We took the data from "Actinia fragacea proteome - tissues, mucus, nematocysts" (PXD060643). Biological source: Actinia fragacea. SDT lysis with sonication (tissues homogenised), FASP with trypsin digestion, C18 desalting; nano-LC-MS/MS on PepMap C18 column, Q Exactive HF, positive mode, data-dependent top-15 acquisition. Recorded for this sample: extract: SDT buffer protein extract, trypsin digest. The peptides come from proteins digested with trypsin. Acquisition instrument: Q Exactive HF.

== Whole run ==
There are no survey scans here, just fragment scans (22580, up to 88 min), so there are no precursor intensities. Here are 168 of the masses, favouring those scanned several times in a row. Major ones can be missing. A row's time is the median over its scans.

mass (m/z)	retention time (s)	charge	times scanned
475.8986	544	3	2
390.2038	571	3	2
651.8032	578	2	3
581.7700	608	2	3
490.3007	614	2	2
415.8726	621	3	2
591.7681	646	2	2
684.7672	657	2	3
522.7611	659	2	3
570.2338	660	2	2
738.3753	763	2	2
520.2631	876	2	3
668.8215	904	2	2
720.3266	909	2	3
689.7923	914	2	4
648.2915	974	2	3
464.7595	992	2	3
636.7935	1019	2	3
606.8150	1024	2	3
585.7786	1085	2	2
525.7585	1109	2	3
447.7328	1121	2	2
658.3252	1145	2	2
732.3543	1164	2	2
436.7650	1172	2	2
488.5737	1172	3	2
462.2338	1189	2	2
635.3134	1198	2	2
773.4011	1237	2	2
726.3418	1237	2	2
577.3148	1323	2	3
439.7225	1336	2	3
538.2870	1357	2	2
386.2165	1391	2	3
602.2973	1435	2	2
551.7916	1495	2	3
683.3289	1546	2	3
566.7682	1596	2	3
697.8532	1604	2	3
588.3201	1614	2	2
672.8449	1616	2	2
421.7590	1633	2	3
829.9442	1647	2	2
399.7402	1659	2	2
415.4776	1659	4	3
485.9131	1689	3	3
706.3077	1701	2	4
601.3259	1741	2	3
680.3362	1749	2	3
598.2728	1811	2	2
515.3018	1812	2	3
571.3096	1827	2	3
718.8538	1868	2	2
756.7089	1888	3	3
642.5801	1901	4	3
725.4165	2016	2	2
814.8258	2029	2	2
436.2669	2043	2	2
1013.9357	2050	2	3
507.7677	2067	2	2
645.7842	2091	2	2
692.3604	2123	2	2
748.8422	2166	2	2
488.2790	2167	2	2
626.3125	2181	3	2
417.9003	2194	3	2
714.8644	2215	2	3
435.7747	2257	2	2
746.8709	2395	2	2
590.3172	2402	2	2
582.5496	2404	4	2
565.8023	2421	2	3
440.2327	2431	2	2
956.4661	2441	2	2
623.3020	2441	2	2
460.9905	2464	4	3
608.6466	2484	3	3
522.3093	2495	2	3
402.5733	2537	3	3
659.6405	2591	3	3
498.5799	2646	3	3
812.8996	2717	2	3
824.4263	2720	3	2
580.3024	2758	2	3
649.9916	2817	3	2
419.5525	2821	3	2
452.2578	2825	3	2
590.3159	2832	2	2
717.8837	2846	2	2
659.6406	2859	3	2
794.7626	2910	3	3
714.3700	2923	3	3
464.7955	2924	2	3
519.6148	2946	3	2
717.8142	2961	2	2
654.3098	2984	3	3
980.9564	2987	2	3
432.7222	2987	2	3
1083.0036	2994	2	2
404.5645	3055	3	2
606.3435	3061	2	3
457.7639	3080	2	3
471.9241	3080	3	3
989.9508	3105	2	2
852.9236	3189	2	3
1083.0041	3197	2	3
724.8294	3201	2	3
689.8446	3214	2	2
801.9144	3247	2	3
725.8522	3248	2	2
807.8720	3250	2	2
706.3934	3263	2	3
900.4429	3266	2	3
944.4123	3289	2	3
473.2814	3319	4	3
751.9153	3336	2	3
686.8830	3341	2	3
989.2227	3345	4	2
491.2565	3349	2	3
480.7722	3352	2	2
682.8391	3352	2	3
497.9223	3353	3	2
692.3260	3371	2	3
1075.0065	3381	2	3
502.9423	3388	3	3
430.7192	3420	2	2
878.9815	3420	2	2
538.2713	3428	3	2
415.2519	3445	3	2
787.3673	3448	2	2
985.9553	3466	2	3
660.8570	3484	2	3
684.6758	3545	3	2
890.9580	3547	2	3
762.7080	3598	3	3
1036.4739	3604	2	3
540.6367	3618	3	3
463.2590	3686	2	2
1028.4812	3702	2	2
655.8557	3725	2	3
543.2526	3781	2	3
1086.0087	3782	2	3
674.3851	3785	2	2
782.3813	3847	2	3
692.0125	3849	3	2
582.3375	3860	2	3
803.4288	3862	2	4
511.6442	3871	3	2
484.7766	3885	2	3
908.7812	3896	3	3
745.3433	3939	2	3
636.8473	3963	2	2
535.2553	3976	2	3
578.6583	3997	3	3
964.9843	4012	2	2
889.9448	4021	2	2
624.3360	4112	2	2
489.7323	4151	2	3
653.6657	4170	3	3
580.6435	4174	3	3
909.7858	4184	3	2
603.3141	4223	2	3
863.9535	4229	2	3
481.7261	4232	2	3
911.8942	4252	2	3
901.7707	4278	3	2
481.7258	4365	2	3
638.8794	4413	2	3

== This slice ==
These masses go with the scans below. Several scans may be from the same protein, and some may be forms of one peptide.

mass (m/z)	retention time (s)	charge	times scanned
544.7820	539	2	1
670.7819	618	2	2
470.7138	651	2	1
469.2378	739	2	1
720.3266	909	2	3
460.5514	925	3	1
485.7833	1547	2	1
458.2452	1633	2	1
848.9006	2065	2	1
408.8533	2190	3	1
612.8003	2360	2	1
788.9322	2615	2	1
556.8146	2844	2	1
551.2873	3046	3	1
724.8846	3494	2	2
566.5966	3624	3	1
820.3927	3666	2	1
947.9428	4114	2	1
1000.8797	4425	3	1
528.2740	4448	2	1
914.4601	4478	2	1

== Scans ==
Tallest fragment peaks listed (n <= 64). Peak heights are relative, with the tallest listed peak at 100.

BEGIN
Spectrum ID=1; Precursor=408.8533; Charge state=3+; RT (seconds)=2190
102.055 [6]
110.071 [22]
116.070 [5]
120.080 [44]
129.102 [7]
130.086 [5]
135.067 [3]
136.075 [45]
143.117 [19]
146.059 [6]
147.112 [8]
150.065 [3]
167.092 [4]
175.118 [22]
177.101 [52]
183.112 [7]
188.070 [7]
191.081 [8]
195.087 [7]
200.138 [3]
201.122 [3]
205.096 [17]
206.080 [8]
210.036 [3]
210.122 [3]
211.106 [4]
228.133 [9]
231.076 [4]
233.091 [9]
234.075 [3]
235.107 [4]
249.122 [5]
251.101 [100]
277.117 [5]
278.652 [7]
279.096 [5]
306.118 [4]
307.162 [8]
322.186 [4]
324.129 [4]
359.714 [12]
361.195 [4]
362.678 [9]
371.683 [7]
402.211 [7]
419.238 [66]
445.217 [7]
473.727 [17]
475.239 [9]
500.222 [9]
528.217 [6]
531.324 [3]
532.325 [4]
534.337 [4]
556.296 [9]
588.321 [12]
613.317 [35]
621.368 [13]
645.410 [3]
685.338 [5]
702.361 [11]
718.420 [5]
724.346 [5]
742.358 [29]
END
Peaks accounted for: 102.055 imm. E, 110.071 imm. H, 120.080 imm. F, 136.075 imm. Y, 167.092 GH-CO internal, 175.118 y(1), 177.101 GF-CO internal, 195.087 GH internal, 205.096 GF internal, 210.122 y(3)++, 249.122 FE-CO internal, 251.101 a(2), 277.117 FE internal, 278.652 y(4)++, 279.096 b(2), 306.118 EGH-H2O internal, 307.162 y(5)++, 322.186 y(2), 324.129 EGH internal, 362.678 y(6)-H2O++, 371.683 y(6)++, 402.211 y(3)-NH3, 419.238 y(3), 445.217 y(7)++, 473.727 y(8)++, 556.296 y(4), 613.317 y(5), 724.346 y(6)-H2O, 742.358 y(6)
ID: DYGFEGHPFR [high, 99%]
Source protein: NADH dehydrogenase [ubiquinone] iron-sulfur protein 3, mitochondrial (LOC116300973, A0A6P8IGI9, Actinia tenebrosa)

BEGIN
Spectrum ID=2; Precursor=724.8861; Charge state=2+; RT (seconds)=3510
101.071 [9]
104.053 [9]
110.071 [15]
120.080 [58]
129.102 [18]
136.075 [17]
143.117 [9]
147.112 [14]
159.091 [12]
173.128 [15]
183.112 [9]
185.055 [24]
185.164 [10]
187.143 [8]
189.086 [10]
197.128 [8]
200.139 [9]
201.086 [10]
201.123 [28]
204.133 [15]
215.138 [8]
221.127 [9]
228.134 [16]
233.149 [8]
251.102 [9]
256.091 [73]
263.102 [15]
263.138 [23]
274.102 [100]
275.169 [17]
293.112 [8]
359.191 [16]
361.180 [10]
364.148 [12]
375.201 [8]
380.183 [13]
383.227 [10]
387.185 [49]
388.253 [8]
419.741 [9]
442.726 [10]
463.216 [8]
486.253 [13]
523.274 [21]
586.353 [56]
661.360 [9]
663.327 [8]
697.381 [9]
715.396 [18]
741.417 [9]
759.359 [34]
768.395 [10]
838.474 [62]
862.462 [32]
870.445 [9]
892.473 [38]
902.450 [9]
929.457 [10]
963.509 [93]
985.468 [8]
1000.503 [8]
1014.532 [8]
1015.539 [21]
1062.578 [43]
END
Peaks accounted for: 120.080 imm. F, 129.102 y(1)-H2O, 147.112 y(1), 173.128 VT-CO internal, 183.112 VT-H2O internal, 185.055 b(2)-H2O, 187.143 TL-CO internal, 197.128 TL-H2O internal, 201.123 VT internal, 204.133 y(2), 215.138 TL internal, 256.091 b(3)-H2O, 274.102 b(3), 275.169 y(3), 359.191 a(4), 383.227 PTLA internal, 387.185 b(4), 388.253 y(4), 486.253 b(5), 523.274 y(10)-NH3++, 586.353 y(6), 697.381 y(7)-H2O, 715.396 y(7), 862.462 y(8), 963.509 y(9), 1062.578 y(10)
ID: DSALVTFEPTLAGK [high, 99%]
Source protein: Ectonucleoside triphosphate diphosphohydrolase 1-like (LOC116307083, A0A6P8J528, Actinia tenebrosa)

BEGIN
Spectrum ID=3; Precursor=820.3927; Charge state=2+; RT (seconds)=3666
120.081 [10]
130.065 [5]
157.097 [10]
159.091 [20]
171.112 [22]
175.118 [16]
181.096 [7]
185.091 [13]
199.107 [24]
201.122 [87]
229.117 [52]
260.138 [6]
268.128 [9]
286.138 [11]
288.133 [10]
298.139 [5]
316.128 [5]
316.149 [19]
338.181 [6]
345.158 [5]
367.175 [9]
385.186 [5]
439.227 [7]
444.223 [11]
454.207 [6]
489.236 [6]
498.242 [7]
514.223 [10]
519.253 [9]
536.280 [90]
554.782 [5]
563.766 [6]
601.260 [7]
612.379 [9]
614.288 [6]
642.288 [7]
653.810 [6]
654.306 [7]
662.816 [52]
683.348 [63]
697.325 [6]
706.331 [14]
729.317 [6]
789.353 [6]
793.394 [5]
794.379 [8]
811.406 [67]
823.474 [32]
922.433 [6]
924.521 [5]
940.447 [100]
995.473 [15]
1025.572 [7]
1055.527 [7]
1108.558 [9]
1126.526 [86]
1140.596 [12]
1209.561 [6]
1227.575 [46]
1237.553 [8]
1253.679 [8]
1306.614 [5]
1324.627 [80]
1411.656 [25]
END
Peaks accounted for: 120.081 imm. F, 157.097 SP-CO internal, 159.091 imm. W, 171.112 PT-CO internal, 175.118 y(1), 181.096 PT-H2O internal, 185.091 SP internal, 199.107 PT internal, 201.122 a(2), 229.117 b(2), 260.138 TW-CO internal, 268.128 SPT-H2O internal, 286.138 SPT internal, 288.133 TW internal, 298.139 b(3)-H2O, 316.128 WE internal, 316.149 b(3), 338.181 y(2), 367.175 PTW-H2O internal, 385.186 PTW internal, 439.227 y(3), 519.253 y(4)-NH3, 536.280 y(4), 563.766 y(8)++, 614.288 y(9)++, 642.288 PTWEQ internal, 653.810 y(10)-H2O++, 654.306 y(10)-NH3++, 662.816 y(10)++, 683.348 y(5), 697.325 y(11)-H2O++, 706.331 y(11)++, 789.353 PTWEQF internal, 793.394 y(6)-H2O, 794.379 y(6)-NH3, 811.406 y(6), 922.433 y(7)-H2O, 940.447 y(7), 1126.526 y(8), 1209.561 y(9)-H2O, 1227.575 y(9), 1306.614 y(10)-H2O, 1324.627 y(10), 1411.656 y(11)
ID: DISPTWEQFPTYR [high, 99%]
Source protein: NADH dehydrogenase [ubiquinone] iron-sulfur protein 3, mitochondrial (LOC116300973, A0A6P8IGI9, Actinia tenebrosa)

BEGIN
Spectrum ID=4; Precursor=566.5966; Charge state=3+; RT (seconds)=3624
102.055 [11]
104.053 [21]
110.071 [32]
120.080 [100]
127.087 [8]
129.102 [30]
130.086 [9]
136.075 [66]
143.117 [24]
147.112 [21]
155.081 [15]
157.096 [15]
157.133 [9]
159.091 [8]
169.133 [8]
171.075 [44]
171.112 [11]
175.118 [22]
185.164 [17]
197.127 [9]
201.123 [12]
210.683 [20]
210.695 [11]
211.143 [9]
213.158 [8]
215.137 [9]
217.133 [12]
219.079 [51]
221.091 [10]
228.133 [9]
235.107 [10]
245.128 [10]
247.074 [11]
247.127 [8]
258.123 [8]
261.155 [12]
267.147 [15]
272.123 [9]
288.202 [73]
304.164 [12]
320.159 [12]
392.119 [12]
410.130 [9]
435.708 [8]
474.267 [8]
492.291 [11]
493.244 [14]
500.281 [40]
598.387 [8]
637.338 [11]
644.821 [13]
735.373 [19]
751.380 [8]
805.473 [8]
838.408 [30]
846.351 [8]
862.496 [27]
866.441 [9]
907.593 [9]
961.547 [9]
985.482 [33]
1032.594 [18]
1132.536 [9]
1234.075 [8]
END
Peaks accounted for: 104.053 imm. M, 110.071 imm. H, 120.080 imm. F, 129.102 GV-CO internal, 136.075 imm. Y, 157.096 GV internal, 175.118 y(1), 219.079 a(2), 221.091 YG internal, 235.107 FS internal, 247.074 b(2), 288.202 y(2), 304.164 GVF internal, 320.159 YGV internal, 493.244 y(8)++, 500.281 y(4), 637.338 y(5), 644.821 y(11)++, 751.380 y(6), 838.408 y(7), 985.482 y(8)
ID: DMYGVFFSNHPDLR [high, 99%]
Source protein: NADH dehydrogenase [ubiquinone] iron-sulfur protein 3, mitochondrial (LOC116300973, A0A6P8IGI9, Actinia tenebrosa)

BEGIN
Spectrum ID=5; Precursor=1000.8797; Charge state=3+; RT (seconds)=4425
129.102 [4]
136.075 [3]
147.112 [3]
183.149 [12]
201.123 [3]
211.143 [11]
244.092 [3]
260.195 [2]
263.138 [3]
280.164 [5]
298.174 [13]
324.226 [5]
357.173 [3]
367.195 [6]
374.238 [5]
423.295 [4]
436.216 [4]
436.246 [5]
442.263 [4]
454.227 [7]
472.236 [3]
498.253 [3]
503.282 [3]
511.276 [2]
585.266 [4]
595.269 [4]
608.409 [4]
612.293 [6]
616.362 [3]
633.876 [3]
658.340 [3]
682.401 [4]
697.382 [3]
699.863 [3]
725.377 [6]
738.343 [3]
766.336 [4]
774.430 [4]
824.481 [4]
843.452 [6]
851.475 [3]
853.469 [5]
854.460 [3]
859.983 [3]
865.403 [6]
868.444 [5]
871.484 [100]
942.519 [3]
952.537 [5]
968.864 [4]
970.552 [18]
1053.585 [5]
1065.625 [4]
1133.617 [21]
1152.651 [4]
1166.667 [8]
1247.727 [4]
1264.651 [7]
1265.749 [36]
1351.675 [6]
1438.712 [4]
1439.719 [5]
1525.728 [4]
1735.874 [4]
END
Peaks accounted for: 129.102 y(1)-H2O, 136.075 imm. Y, 147.112 y(1), 183.149 PI-CO internal, 201.123 b(2), 211.143 PI internal, 244.092 QD internal, 260.195 y(2), 263.138 YV internal, 280.164 PLS-H2O internal, 298.174 PLS internal, 324.226 PIL internal, 357.173 LQD internal, 374.238 y(3), 423.295 PILV internal, 436.246 y(8)++, 442.263 b(4), 472.236 PLSSS internal, 498.253 PGTLE internal, 503.282 y(4), 612.293 PGTLEN internal, 616.362 y(5), 658.340 b(6), 774.430 y(7), 843.452 b(8), 853.469 y(8)-H2O, 854.460 y(8)-NH3, 859.983 b(17)-H2O++, 868.444 y(16)++, 871.484 y(8), 952.537 y(9)-H2O, 970.552 y(9), 1053.585 b(10), 1133.617 y(10), 1166.667 b(11), 1247.727 b(12)-H2O, 1264.651 y(11), 1265.749 b(12), 1351.675 y(12), 1438.712 y(13), 1439.719 y(13) 13C, 1525.728 y(14), 1735.874 y(16)
ID: LSLQDTGKPILVPLSSSMYVPGTLENIK [high, 99%]
Source protein: Prefoldin subunit 5-like isoform X1 (LOC116289090, A0A6P8HGW3, Actinia tenebrosa)

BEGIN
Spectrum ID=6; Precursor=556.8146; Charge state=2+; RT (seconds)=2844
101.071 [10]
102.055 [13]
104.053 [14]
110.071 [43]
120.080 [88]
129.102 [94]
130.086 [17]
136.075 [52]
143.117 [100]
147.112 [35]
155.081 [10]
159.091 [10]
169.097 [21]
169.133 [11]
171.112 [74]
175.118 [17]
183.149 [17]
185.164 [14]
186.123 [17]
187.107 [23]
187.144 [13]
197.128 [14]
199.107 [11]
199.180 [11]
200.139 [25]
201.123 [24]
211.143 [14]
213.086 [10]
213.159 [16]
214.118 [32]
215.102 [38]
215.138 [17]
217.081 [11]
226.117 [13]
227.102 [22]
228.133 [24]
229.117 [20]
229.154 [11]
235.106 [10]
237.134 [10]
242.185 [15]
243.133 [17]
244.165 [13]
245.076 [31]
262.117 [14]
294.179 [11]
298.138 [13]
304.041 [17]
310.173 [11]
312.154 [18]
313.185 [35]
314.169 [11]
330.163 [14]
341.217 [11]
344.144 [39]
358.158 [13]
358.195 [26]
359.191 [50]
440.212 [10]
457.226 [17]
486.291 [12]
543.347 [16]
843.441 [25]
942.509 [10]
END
Peaks accounted for: 102.055 imm. E, 129.102 y(1)-H2O, 130.086 y(1)-NH3, 147.112 y(1), 187.107 a(2), 215.102 b(2), 314.169 b(3), 359.191 y(3)
ID: VDVLEVVPDK [very low, 30%]
Source protein: Glycine--tRNA ligase (LOC116287542, A0A6P8H396, Actinia tenebrosa), if the peptide is right

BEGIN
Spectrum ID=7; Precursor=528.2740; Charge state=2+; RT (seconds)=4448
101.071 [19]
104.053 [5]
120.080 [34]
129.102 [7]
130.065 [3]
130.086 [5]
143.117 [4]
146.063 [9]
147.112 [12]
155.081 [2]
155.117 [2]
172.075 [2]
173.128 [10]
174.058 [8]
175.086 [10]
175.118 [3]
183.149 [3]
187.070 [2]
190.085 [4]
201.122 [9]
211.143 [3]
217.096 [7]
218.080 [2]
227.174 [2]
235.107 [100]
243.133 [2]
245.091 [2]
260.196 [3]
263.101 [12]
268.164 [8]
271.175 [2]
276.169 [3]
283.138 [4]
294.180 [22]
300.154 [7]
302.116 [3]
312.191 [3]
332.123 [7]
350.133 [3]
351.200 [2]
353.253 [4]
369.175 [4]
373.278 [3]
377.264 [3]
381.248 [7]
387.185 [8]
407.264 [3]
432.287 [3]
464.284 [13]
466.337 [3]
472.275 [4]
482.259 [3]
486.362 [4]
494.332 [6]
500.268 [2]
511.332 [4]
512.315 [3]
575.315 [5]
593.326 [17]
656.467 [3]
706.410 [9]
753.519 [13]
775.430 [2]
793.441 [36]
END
Peaks accounted for: 120.080 imm. F, 129.102 y(1)-H2O, 130.086 y(1)-NH3, 147.112 y(1), 173.128 SI-CO internal, 187.070 EG internal, 201.122 SI internal, 235.107 a(2), 243.133 IE internal, 245.091 b(2)-H2O, 263.101 b(2), 276.169 y(2)-H2O, 294.180 y(2), 300.154 IEG internal, 332.123 b(3)-H2O, 350.133 b(3), 387.185 SIEG internal, 407.264 y(3), 464.284 y(4), 575.315 y(5)-H2O, 593.326 y(5), 706.410 y(6), 775.430 y(7)-H2O, 793.441 y(7)
ID: DFSIEGLFK [high, 99%]
Source protein: Bifunctional epoxide hydrolase 2-like (LOC116301187, A0A6P8IH33, Actinia tenebrosa)

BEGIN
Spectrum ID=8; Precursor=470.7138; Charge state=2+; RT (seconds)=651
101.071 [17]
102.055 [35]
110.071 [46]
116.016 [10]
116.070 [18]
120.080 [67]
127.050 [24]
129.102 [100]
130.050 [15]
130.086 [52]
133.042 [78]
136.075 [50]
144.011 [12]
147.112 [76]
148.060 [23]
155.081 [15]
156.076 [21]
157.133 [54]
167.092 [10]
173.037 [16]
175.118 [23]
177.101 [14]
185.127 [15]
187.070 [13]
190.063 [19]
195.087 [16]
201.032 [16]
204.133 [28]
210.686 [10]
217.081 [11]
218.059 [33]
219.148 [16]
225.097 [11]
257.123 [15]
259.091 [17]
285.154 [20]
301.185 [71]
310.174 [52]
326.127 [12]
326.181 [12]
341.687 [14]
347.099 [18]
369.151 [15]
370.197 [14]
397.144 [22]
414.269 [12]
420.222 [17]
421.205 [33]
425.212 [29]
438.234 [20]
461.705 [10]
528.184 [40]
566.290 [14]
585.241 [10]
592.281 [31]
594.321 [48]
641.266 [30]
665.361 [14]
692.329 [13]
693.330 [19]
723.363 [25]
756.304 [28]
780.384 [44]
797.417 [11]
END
Peaks accounted for: no assignments
ID: no peptide assigned

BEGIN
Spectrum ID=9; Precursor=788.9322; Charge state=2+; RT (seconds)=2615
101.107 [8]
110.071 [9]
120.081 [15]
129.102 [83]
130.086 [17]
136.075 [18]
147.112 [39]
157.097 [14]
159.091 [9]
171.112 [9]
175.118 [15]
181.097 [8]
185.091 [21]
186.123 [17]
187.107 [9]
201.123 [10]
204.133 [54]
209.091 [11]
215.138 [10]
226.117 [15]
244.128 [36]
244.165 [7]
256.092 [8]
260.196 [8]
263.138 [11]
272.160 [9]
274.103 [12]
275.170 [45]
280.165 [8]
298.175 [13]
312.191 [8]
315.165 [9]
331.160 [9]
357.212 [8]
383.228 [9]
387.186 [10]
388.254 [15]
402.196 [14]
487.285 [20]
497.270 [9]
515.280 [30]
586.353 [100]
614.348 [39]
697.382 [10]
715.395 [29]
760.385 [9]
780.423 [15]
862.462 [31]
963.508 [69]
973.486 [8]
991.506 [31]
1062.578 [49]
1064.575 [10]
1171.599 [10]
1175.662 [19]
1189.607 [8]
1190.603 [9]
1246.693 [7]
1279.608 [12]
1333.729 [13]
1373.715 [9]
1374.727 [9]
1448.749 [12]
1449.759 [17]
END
Against scan 2, the neutral mass is about 128.09 Da heavier. The peaks in common include scan 2's y(1), y(2), y(3), y(4), y(6), y(9) and y(10). Moved by the same mass: scan 2's b(3) to 402.196 (b(4) here), b(4) to 515.280 (b(5) here), b(5) to 614.348 (b(6) here).
Peaks accounted for: 101.107 a(1), 120.081 imm. F, 129.102 y(1)-H2O, 130.086 y(1)-NH3, 147.112 y(1), 186.123 y(2)-H2O, 187.107 y(2)-NH3, 201.123 VT internal, 204.133 y(2), 215.138 TL internal, 226.117 b(2)-H2O, 244.128 b(2), 256.092 DSA-H2O internal, 272.160 SAL internal, 274.103 DSA internal, 275.170 y(3), 312.191 PTL internal, 331.160 b(3), 383.228 PTLA internal, 387.186 DSAL internal, 388.254 y(4), 402.196 b(4), 487.285 a(5), 497.270 b(5)-H2O, 515.280 b(5), 586.353 y(6), 614.348 b(6), 697.382 b(7)-H2O, 715.395 b(7), 780.423 precursor-NH3++, 862.462 b(8), 963.508 y(9), 973.486 b(9)-H2O, 991.506 b(9), 1062.578 y(10), 1171.599 b(11)-H2O, 1175.662 y(11), 1189.607 b(11), 1190.603 b(11) 13C, 1246.693 y(12), 1333.729 y(13), 1373.715 b(13), 1374.727 b(13) 13C, 1448.749 y(14), 1449.759 y(14) 13C
ID: KDSALVTFEPTLAGK [high, 99%]
Source protein: Ectonucleoside triphosphate diphosphohydrolase 1-like (LOC116307083, A0A6P8J528, Actinia tenebrosa)

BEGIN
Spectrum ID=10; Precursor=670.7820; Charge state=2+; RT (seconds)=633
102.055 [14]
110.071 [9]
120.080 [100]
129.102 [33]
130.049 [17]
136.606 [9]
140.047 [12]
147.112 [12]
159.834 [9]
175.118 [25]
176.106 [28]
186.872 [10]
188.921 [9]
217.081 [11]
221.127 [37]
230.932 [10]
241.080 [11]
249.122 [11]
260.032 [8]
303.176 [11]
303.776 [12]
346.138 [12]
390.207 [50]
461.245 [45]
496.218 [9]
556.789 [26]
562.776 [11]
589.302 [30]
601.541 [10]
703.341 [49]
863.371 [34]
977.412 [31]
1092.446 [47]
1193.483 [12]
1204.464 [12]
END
Peaks accounted for: 120.080 imm. F, 175.118 y(1), 217.081 TD internal, 221.127 a(2), 249.122 b(2), 303.176 y(2), 346.138 b(3)-H2O, 390.207 y(3), 461.245 y(4), 589.302 y(5), 703.341 y(6), 863.371 y(7), 977.412 y(8), 1092.446 y(9), 1193.483 y(10)
ID: FTDNC[Carbamidomethyl]NQASQR [fairly high, 90%]
Source protein: Uncharacterized protein LOC116304407 isoform X1 (LOC116304407, A0A6P8IS51, Actinia tenebrosa)

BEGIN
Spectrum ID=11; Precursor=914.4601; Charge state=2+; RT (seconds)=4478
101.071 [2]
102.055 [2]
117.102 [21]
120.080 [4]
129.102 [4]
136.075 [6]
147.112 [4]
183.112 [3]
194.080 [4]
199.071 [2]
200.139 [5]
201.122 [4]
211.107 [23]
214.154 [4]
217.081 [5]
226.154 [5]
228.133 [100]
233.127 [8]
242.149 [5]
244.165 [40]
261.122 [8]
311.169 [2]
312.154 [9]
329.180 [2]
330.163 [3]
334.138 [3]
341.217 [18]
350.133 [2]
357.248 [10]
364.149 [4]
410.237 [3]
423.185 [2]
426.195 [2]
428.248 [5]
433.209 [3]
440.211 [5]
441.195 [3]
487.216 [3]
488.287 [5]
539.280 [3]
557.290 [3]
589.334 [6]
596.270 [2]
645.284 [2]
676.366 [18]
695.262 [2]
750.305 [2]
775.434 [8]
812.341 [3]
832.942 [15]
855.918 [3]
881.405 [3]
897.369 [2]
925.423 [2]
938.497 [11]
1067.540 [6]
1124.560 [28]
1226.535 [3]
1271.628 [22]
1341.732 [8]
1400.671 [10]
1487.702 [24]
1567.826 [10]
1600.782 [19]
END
Peaks accounted for: 101.071 imm. Q, 102.055 imm. E, 120.080 imm. F, 129.102 y(1)-H2O, 136.075 imm. Y, 147.112 y(1), 183.112 LS-H2O internal, 199.071 SE-H2O internal, 200.139 a(2), 201.122 LS internal, 211.107 b(2)-NH3, 214.154 QL-CO internal, 217.081 SE internal, 226.154 y(2)-H2O, 228.133 b(2), 242.149 QL internal, 244.165 y(2), 311.169 QLS-H2O internal, 312.154 LSE-H2O internal, 329.180 QLS internal, 330.163 LSE internal, 334.138 EFG internal, 341.217 b(3), 350.133 GEY internal, 357.248 y(3), 364.149 SEF internal, 410.237 b(4)-H2O, 428.248 b(4), 433.209 STML internal, 488.287 y(4), 539.280 b(5)-H2O, 557.290 b(5), 589.334 y(5), 676.366 y(6), 775.434 y(7), 855.918 y(15)-H2O++, 938.497 y(8), 1067.540 y(9), 1124.560 y(10), 1271.628 y(11), 1400.671 y(12), 1487.702 y(13), 1600.782 y(14)
ID: VQLSEFGEYVSTMLPK [high, 99%]
Source protein: NADH dehydrogenase [ubiquinone] iron-sulfur protein 3, mitochondrial (LOC116300973, A0A6P8IGI9, Actinia tenebrosa)

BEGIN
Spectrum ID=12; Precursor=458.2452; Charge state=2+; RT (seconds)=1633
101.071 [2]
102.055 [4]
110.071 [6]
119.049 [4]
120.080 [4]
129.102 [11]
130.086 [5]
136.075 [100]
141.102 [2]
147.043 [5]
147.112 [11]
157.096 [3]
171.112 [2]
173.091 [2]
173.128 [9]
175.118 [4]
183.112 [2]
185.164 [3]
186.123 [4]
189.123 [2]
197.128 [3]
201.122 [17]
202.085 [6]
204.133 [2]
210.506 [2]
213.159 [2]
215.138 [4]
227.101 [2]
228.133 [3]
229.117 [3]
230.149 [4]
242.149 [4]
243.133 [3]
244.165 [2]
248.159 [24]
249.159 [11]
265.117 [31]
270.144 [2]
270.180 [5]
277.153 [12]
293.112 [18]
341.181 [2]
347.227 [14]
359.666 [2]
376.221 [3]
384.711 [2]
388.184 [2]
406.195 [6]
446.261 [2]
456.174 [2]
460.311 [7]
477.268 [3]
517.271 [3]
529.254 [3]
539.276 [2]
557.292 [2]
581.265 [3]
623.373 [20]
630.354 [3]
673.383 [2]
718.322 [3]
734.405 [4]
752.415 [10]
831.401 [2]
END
Peaks accounted for: 102.055 imm. E, 129.102 y(1)-H2O, 130.086 y(1)-NH3, 136.075 imm. Y, 147.112 y(1), 173.128 VT-CO internal, 183.112 VT-H2O internal, 185.164 LV-CO internal, 201.122 VT internal, 213.159 LV internal, 230.149 y(2)-H2O, 248.159 y(2), 249.159 YL-CO internal, 265.117 a(2), 277.153 YL internal, 293.112 b(2), 347.227 y(3), 376.221 YLV internal, 388.184 EYL-H2O internal, 406.195 EYL internal, 456.174 b(3), 460.311 y(4), 477.268 YLVT internal, 623.373 y(5), 734.405 y(6)-H2O, 752.415 y(6)
ID: YEYLVTK [high, 99%]
Source protein: Ectonucleoside triphosphate diphosphohydrolase 1-like (LOC116307083, A0A6P8J528, Actinia tenebrosa)

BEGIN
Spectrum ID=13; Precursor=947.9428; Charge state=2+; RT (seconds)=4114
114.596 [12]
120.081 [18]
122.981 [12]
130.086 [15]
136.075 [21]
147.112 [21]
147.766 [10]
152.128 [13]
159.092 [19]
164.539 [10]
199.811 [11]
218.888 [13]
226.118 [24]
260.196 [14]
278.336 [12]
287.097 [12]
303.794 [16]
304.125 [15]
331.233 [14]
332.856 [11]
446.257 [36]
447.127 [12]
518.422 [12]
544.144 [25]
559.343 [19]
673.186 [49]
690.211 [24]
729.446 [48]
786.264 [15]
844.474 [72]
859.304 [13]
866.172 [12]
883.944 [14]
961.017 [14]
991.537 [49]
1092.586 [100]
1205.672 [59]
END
Peaks accounted for: 120.081 imm. F, 130.086 y(1)-NH3, 147.112 y(1), 260.196 y(2), 287.097 b(4), 331.233 y(3), 446.257 y(4), 447.127 b(5), 544.144 b(6)-NH3, 559.343 y(5), 673.186 b(7)-NH3, 690.211 b(7), 729.446 y(7), 786.264 b(8)-NH3, 844.474 y(8), 991.537 y(9), 1092.586 y(10), 1205.672 y(11)
ID: GGGDC[Carbamidomethyl]NELTFN[Deamidated]GIIDAIK [high, 99%]
Source protein: von Willebrand factor A domain-containing protein 7-like (LOC116305892, A0A6P8IX66, Actinia tenebrosa)

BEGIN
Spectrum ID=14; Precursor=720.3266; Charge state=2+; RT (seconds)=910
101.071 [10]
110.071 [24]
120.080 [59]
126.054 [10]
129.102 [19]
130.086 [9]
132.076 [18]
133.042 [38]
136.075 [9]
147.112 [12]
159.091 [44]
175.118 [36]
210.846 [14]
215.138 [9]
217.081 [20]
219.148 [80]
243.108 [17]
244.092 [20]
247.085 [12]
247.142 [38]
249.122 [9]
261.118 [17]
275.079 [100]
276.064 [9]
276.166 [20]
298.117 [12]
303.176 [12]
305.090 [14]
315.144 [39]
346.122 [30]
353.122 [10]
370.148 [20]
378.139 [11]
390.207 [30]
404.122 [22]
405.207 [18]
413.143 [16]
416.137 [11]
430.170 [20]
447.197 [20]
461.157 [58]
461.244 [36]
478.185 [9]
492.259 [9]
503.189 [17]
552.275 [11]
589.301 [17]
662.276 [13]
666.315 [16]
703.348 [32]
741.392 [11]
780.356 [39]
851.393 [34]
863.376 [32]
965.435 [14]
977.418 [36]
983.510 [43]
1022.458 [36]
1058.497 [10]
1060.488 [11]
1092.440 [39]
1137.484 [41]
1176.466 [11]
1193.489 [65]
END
Relative to scan 10, this peptide measures about 99.09 Da heavier. The peaks in common include scan 10's y(3), y(4), y(5), y(6), y(7), y(8), y(9) and y(10).
Peaks accounted for: 101.071 imm. Q, 120.080 imm. F, 133.042 imm. C(cam), 175.118 y(1), 219.148 a(2), 247.142 b(2), 303.176 y(2), 390.207 y(3), 461.244 y(4), 589.301 y(5), 662.276 y(11)-NH3++, 703.348 y(6), 863.376 y(7), 977.418 y(8), 1092.440 y(9), 1176.466 y(10)-NH3, 1193.489 y(10)
ID: VFTDNC[Carbamidomethyl]NQASQR [fairly high, 90%]
Source protein: Uncharacterized protein LOC116304407 isoform X1 (LOC116304407, A0A6P8IS51, Actinia tenebrosa)

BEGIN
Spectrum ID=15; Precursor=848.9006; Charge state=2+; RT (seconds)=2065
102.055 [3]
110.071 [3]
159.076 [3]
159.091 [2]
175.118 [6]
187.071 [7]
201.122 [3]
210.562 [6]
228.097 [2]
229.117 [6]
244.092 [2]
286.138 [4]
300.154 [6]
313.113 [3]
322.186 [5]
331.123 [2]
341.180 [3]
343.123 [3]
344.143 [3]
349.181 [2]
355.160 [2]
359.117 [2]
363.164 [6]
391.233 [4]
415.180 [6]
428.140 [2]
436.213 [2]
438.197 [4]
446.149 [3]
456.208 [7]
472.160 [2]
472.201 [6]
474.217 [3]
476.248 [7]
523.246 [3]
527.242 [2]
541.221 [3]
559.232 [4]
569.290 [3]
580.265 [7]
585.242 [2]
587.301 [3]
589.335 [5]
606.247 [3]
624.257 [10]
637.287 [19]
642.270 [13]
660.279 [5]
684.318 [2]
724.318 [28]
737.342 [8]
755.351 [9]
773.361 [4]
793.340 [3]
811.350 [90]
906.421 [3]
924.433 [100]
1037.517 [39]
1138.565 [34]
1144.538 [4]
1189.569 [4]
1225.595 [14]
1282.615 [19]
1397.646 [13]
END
Peaks accounted for: 159.076 a(2), 175.118 y(1), 187.071 b(2), 201.122 IS internal, 229.117 DL internal, 286.138 LDG internal, 300.154 b(3), 344.143 DLD internal, 349.181 y(3), 415.180 b(4), 436.213 y(4), 472.201 b(5), 523.246 y(5), 541.221 b(6)-H2O, 559.232 b(6), 580.265 y(6), 637.287 y(7), 642.270 b(7)-H2O, 660.279 b(7), 724.318 y(8), 755.351 b(8)-H2O, 773.361 b(8), 793.340 y(9)-H2O, 811.350 y(9), 906.421 y(10)-H2O, 924.433 y(10), 1037.517 y(11), 1138.565 y(12), 1225.595 y(13), 1282.615 y(14), 1397.646 y(15)
ID: ADLDGSTIISSGGSSSSR [high, 99%]
Source protein: von Willebrand factor A domain-containing protein 7-like (LOC116305892, A0A6P8IX66, Actinia tenebrosa)

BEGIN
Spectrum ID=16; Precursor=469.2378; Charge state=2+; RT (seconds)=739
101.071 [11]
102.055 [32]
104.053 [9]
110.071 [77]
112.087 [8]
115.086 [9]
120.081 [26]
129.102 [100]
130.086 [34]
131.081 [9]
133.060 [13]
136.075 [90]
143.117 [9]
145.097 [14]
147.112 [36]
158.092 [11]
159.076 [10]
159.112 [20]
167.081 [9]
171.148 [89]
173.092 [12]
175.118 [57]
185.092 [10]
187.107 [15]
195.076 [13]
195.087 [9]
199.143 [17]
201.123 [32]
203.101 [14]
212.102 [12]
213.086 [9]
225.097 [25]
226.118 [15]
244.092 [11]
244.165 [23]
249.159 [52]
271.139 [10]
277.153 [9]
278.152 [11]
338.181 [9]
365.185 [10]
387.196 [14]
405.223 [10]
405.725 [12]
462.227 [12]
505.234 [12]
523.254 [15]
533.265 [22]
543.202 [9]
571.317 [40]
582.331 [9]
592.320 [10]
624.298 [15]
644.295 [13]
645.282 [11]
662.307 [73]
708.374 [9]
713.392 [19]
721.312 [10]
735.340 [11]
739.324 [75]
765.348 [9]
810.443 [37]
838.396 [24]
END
Peaks accounted for: 104.053 imm. M, 129.102 y(1)-H2O, 130.086 y(1)-NH3, 147.112 y(1), 171.148 a(2), 199.143 b(2), 278.152 y(2), 365.185 y(3), 523.254 y(5), 624.298 y(6), 721.312 y(7)-H2O, 739.324 y(7), 838.396 y(8)
ID: VVDTTGSMK [high, 99%]
Source protein: von Willebrand factor A domain-containing protein 7-like (LOC116305892, A0A6P8IX66, Actinia tenebrosa)

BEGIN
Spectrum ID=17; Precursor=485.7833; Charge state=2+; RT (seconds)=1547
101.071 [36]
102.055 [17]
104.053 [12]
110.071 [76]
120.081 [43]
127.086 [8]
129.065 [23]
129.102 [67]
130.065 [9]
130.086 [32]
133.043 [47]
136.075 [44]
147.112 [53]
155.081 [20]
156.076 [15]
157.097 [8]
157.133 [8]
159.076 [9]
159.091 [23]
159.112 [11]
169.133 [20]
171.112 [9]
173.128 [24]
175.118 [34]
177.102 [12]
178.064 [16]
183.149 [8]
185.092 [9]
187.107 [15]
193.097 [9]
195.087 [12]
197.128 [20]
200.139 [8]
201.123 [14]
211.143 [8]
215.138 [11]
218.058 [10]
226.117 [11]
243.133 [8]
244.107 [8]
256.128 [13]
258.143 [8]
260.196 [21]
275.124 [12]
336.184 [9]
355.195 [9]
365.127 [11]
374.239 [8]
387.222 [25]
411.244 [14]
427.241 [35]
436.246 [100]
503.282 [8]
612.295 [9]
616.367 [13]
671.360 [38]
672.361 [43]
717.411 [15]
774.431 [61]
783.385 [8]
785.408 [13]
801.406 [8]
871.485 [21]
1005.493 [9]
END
Compared with scan 5, the neutral mass is about 2030.07 Da lighter. Recurring here: scan 5's y(1), y(2), y(3), y(4), y(5), y(7), y(8) and y(8)++.
Peaks accounted for: 102.055 imm. E, 129.102 y(1)-H2O, 130.086 y(1)-NH3, 147.112 y(1), 169.133 a(2), 197.128 b(2), 256.128 PGT internal, 260.196 y(2), 355.195 b(4), 374.239 y(3), 427.241 y(8)-H2O++, 436.246 y(8)++, 503.282 y(4), 612.295 PGTLEN internal, 616.367 y(5), 717.411 y(6), 774.431 y(7), 871.485 y(8)
ID: VPGTLENIK [high, 99%]
Source protein: Prefoldin subunit 5-like isoform X1 (LOC116289090, A0A6P8HGW3, Actinia tenebrosa)

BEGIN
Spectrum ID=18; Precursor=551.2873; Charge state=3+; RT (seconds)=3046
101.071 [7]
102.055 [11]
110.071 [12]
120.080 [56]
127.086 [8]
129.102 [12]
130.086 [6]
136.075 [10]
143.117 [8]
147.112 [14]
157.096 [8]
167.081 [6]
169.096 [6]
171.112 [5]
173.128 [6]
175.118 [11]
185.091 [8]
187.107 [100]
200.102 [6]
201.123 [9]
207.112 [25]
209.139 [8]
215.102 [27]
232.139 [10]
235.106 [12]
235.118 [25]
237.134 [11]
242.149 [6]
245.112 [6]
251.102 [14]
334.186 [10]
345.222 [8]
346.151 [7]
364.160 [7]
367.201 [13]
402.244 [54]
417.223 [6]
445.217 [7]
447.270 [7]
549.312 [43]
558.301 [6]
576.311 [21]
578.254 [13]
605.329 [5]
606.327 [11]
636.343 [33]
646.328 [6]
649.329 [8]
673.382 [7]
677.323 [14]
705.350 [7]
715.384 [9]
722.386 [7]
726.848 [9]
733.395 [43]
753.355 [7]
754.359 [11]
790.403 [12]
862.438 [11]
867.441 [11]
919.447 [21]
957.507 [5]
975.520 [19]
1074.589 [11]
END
Peaks accounted for: 102.055 imm. E, 110.071 imm. H, 120.080 imm. F, 143.117 GI-CO internal, 157.096 PS-CO internal, 167.081 PS-H2O internal, 171.112 GI internal, 175.118 y(1), 185.091 PS internal, 187.107 a(2), 207.112 SF-CO internal, 209.139 HV-CO internal, 215.102 b(2), 232.139 y(2), 235.106 SF internal, 235.118 PH internal, 237.134 HV internal, 334.186 PHV internal, 345.222 y(3), 346.151 EPH-H2O internal, 364.160 EPH internal, 367.201 y(7)++, 402.244 y(4), 447.270 PHVI internal, 549.312 y(5), 576.311 PHVIE internal, 578.254 b(5), 606.327 y(11)++, 636.343 y(6), 649.329 a(6), 677.323 b(6), 715.384 y(7)-H2O, 733.395 y(7), 790.403 b(7), 862.438 y(8), 919.447 b(8), 957.507 y(9)-H2O, 975.520 y(9), 1074.589 y(10)
ID: DVEPHVIEPSFGIGR [high, 99%]
Source protein: Glycine--tRNA ligase (LOC116287542, A0A6P8H396, Actinia tenebrosa)

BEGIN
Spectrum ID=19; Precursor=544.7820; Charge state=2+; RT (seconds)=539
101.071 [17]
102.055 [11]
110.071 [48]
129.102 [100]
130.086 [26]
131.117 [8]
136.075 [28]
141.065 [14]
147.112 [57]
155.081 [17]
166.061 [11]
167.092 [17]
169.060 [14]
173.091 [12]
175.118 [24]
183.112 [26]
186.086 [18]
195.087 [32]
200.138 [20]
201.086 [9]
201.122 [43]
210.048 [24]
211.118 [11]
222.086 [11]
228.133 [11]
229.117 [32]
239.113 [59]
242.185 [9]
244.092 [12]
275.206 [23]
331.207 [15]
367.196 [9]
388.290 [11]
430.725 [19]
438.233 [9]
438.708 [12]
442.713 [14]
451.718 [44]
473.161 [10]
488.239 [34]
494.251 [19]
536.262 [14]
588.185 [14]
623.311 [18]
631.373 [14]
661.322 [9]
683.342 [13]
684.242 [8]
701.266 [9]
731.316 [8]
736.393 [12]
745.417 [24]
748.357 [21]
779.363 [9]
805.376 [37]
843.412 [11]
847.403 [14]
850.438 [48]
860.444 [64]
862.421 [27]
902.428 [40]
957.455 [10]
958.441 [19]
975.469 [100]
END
Peaks accounted for: 110.071 imm. H, 129.102 y(1)-H2O, 130.086 y(1)-NH3, 136.075 imm. Y, 147.112 y(1), 211.118 a(2), 239.113 b(2), 367.196 y(3), 438.233 y(4), 494.251 y(9)++, 536.262 precursor-NH3++, 623.311 y(6), 736.393 y(7), 850.438 y(8)
ID: THNLANAGYK [fairly high, 90%]
Source protein: beta-N-acetylhexosaminidase (LOC116300354, A0A6P8IC66, Actinia tenebrosa)

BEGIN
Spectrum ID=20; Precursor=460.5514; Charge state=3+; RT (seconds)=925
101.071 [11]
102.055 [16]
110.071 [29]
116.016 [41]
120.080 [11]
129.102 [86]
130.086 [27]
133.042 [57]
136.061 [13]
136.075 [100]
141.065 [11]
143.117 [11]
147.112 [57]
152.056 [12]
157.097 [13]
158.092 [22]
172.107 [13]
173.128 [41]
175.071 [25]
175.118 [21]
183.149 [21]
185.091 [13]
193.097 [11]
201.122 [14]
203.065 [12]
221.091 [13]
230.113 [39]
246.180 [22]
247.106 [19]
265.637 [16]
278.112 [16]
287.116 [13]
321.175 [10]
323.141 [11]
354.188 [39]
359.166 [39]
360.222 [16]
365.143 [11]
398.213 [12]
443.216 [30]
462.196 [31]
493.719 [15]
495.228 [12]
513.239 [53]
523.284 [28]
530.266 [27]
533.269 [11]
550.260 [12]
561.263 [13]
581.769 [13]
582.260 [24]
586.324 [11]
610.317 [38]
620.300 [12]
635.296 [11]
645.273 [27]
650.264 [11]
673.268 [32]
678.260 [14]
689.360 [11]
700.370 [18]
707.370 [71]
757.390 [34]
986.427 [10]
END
Peaks accounted for: 129.102 y(1)-H2O, 130.086 y(1)-NH3, 133.042 imm. C(cam), 136.075 imm. Y, 147.112 y(1), 175.071 a(2), 203.065 b(2), 246.180 y(2), 354.188 y(6)++, 359.166 b(3), 360.222 y(3), 365.143 SYN internal, 398.213 SRPG internal, 462.196 PSYN internal, 495.228 b(5)-H2O, 513.239 b(5), 523.284 y(4), 561.263 PSYNV internal, 610.317 y(5), 645.273 a(6), 673.268 b(6), 689.360 y(6)-H2O, 707.370 y(6)
ID: DSRPGC[Carbamidomethyl]PSYNVK [high, 99%]
Source protein: von Willebrand factor A domain-containing protein 7-like (LOC116305892, A0A6P8IX66, Actinia tenebrosa)

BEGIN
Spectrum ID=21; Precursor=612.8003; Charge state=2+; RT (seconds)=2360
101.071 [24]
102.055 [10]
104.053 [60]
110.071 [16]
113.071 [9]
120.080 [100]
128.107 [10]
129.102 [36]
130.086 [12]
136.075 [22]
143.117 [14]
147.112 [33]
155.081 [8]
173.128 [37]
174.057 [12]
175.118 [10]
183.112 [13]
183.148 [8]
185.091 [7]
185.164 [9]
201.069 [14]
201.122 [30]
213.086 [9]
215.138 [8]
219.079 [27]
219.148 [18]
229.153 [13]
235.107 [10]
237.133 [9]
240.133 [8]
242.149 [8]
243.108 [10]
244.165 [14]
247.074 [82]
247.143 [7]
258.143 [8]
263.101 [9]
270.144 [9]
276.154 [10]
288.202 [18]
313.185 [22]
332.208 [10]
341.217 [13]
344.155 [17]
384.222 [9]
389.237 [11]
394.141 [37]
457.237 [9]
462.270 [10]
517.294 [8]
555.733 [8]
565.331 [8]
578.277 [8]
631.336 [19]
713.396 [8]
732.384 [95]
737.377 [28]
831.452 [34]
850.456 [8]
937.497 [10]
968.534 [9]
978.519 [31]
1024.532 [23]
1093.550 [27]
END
Peaks accounted for: 101.071 imm. Q, 102.055 imm. E, 104.053 imm. M, 120.080 imm. F, 129.102 y(1)-H2O, 130.086 y(1)-NH3, 147.112 y(1), 173.128 VT-CO internal, 183.112 VT-H2O internal, 201.122 VT internal, 219.079 a(2), 219.148 FV-CO internal, 235.107 DF-CO internal, 242.149 QI internal, 243.108 NQ internal, 247.074 b(2), 247.143 FV internal, 258.143 y(2)-H2O, 263.101 DF internal, 276.154 y(2), 344.155 TNQ internal, 389.237 y(3), 394.141 b(3), 457.237 TNQI internal, 517.294 y(4), 631.336 y(5), 732.384 y(6), 831.452 y(7), 978.519 y(8), 1093.550 y(9)
ID: MDFVTNQIEK [high, 99%]
Source protein: Prefoldin subunit 5-like isoform X1 (LOC116289090, A0A6P8HGW3, Actinia tenebrosa)

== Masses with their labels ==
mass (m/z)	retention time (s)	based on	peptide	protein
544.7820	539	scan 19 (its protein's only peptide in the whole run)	THNLANAGYK	beta-N-acetylhexosaminidase (A0A6P8IC66) (rests on one peptide)
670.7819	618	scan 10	FTDNC[Carbamidomethyl]NQASQR	Uncharacterized protein LOC116304407 isoform X1 (A0A6P8IS51)
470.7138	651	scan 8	unassigned	-
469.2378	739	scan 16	VVDTTGSMK	von Willebrand factor A domain-containing protein 7-like (A0A6P8IX66)
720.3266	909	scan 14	VFTDNC[Carbamidomethyl]NQASQR	Uncharacterized protein LOC116304407 isoform X1 (A0A6P8IS51)
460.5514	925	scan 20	DSRPGC[Carbamidomethyl]PSYNVK	von Willebrand factor A domain-containing protein 7-like (A0A6P8IX66)
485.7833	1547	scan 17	VPGTLENIK	Prefoldin subunit 5-like isoform X1 (A0A6P8HGW3)
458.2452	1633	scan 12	YEYLVTK	Ectonucleoside triphosphate diphosphohydrolase 1-like (A0A6P8J528)
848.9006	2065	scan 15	ADLDGSTIISSGGSSSSR	von Willebrand factor A domain-containing protein 7-like (A0A6P8IX66)
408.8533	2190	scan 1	DYGFEGHPFR	NADH dehydrogenase [ubiquinone] iron-sulfur protein 3, mitochondrial (A0A6P8IGI9)
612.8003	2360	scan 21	MDFVTNQIEK	Prefoldin subunit 5-like isoform X1 (A0A6P8HGW3)
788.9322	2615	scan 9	KDSALVTFEPTLAGK	Ectonucleoside triphosphate diphosphohydrolase 1-like (A0A6P8J528)
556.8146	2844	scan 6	VDVLEVVPDK (only a guess)	Glycine--tRNA ligase (A0A6P8H396), if the peptide is right
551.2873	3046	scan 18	DVEPHVIEPSFGIGR	Glycine--tRNA ligase (A0A6P8H396)
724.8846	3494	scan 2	DSALVTFEPTLAGK	Ectonucleoside triphosphate diphosphohydrolase 1-like (A0A6P8J528)
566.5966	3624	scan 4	DMYGVFFSNHPDLR	NADH dehydrogenase [ubiquinone] iron-sulfur protein 3, mitochondrial (A0A6P8IGI9)
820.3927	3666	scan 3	DISPTWEQFPTYR	NADH dehydrogenase [ubiquinone] iron-sulfur protein 3, mitochondrial (A0A6P8IGI9)
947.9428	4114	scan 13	GGGDC[Carbamidomethyl]NELTFN[Deamidated]GIIDAIK	von Willebrand factor A domain-containing protein 7-like (A0A6P8IX66)
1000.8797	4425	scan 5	LSLQDTGKPILVPLSSSMYVPGTLENIK	Prefoldin subunit 5-like isoform X1 (A0A6P8HGW3)
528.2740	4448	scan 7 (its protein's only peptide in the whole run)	DFSIEGLFK	Bifunctional epoxide hydrolase 2-like (A0A6P8IH33) (rests on one peptide)
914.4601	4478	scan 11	VQLSEFGEYVSTMLPK	NADH dehydrogenase [ubiquinone] iron-sulfur protein 3, mitochondrial (A0A6P8IGI9)

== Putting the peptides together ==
- Scans 1, 3, 4 and 11: 4 peptides of NADH dehydrogenase [ubiquinone] iron-sulfur protein 3, mitochondrial (LOC116300973, A0A6P8IGI9, Actinia tenebrosa). These scans cover residues 57-72, 173-186, 191-200 and 235-247 of its 264 residues.
- Scans 2, 9 and 12: 3 peptides of Ectonucleoside triphosphate diphosphohydrolase 1-like (LOC116307083, A0A6P8J528, Actinia tenebrosa). These scans cover residues 211-225 and 247-253 of its 257 residues.
- Scans 5, 17 and 21: 3 peptides of Prefoldin subunit 5-like isoform X1 (LOC116289090, A0A6P8HGW3, Actinia tenebrosa). These scans cover residues 54-81 and 108-117 of its 154 residues.
- Scans 10 and 14: 2 peptides of Uncharacterized protein LOC116304407 isoform X1 (LOC116304407, A0A6P8IS51, Actinia tenebrosa). These scans cover residues 276-287 of its 294 residues.
- Scans 13, 15, 16 and 20: 4 peptides of von Willebrand factor A domain-containing protein 7-like (LOC116305892, A0A6P8IX66, Actinia tenebrosa). These scans cover residues 140-151, 346-354, 413-430 and 517-534 of its 835 residues.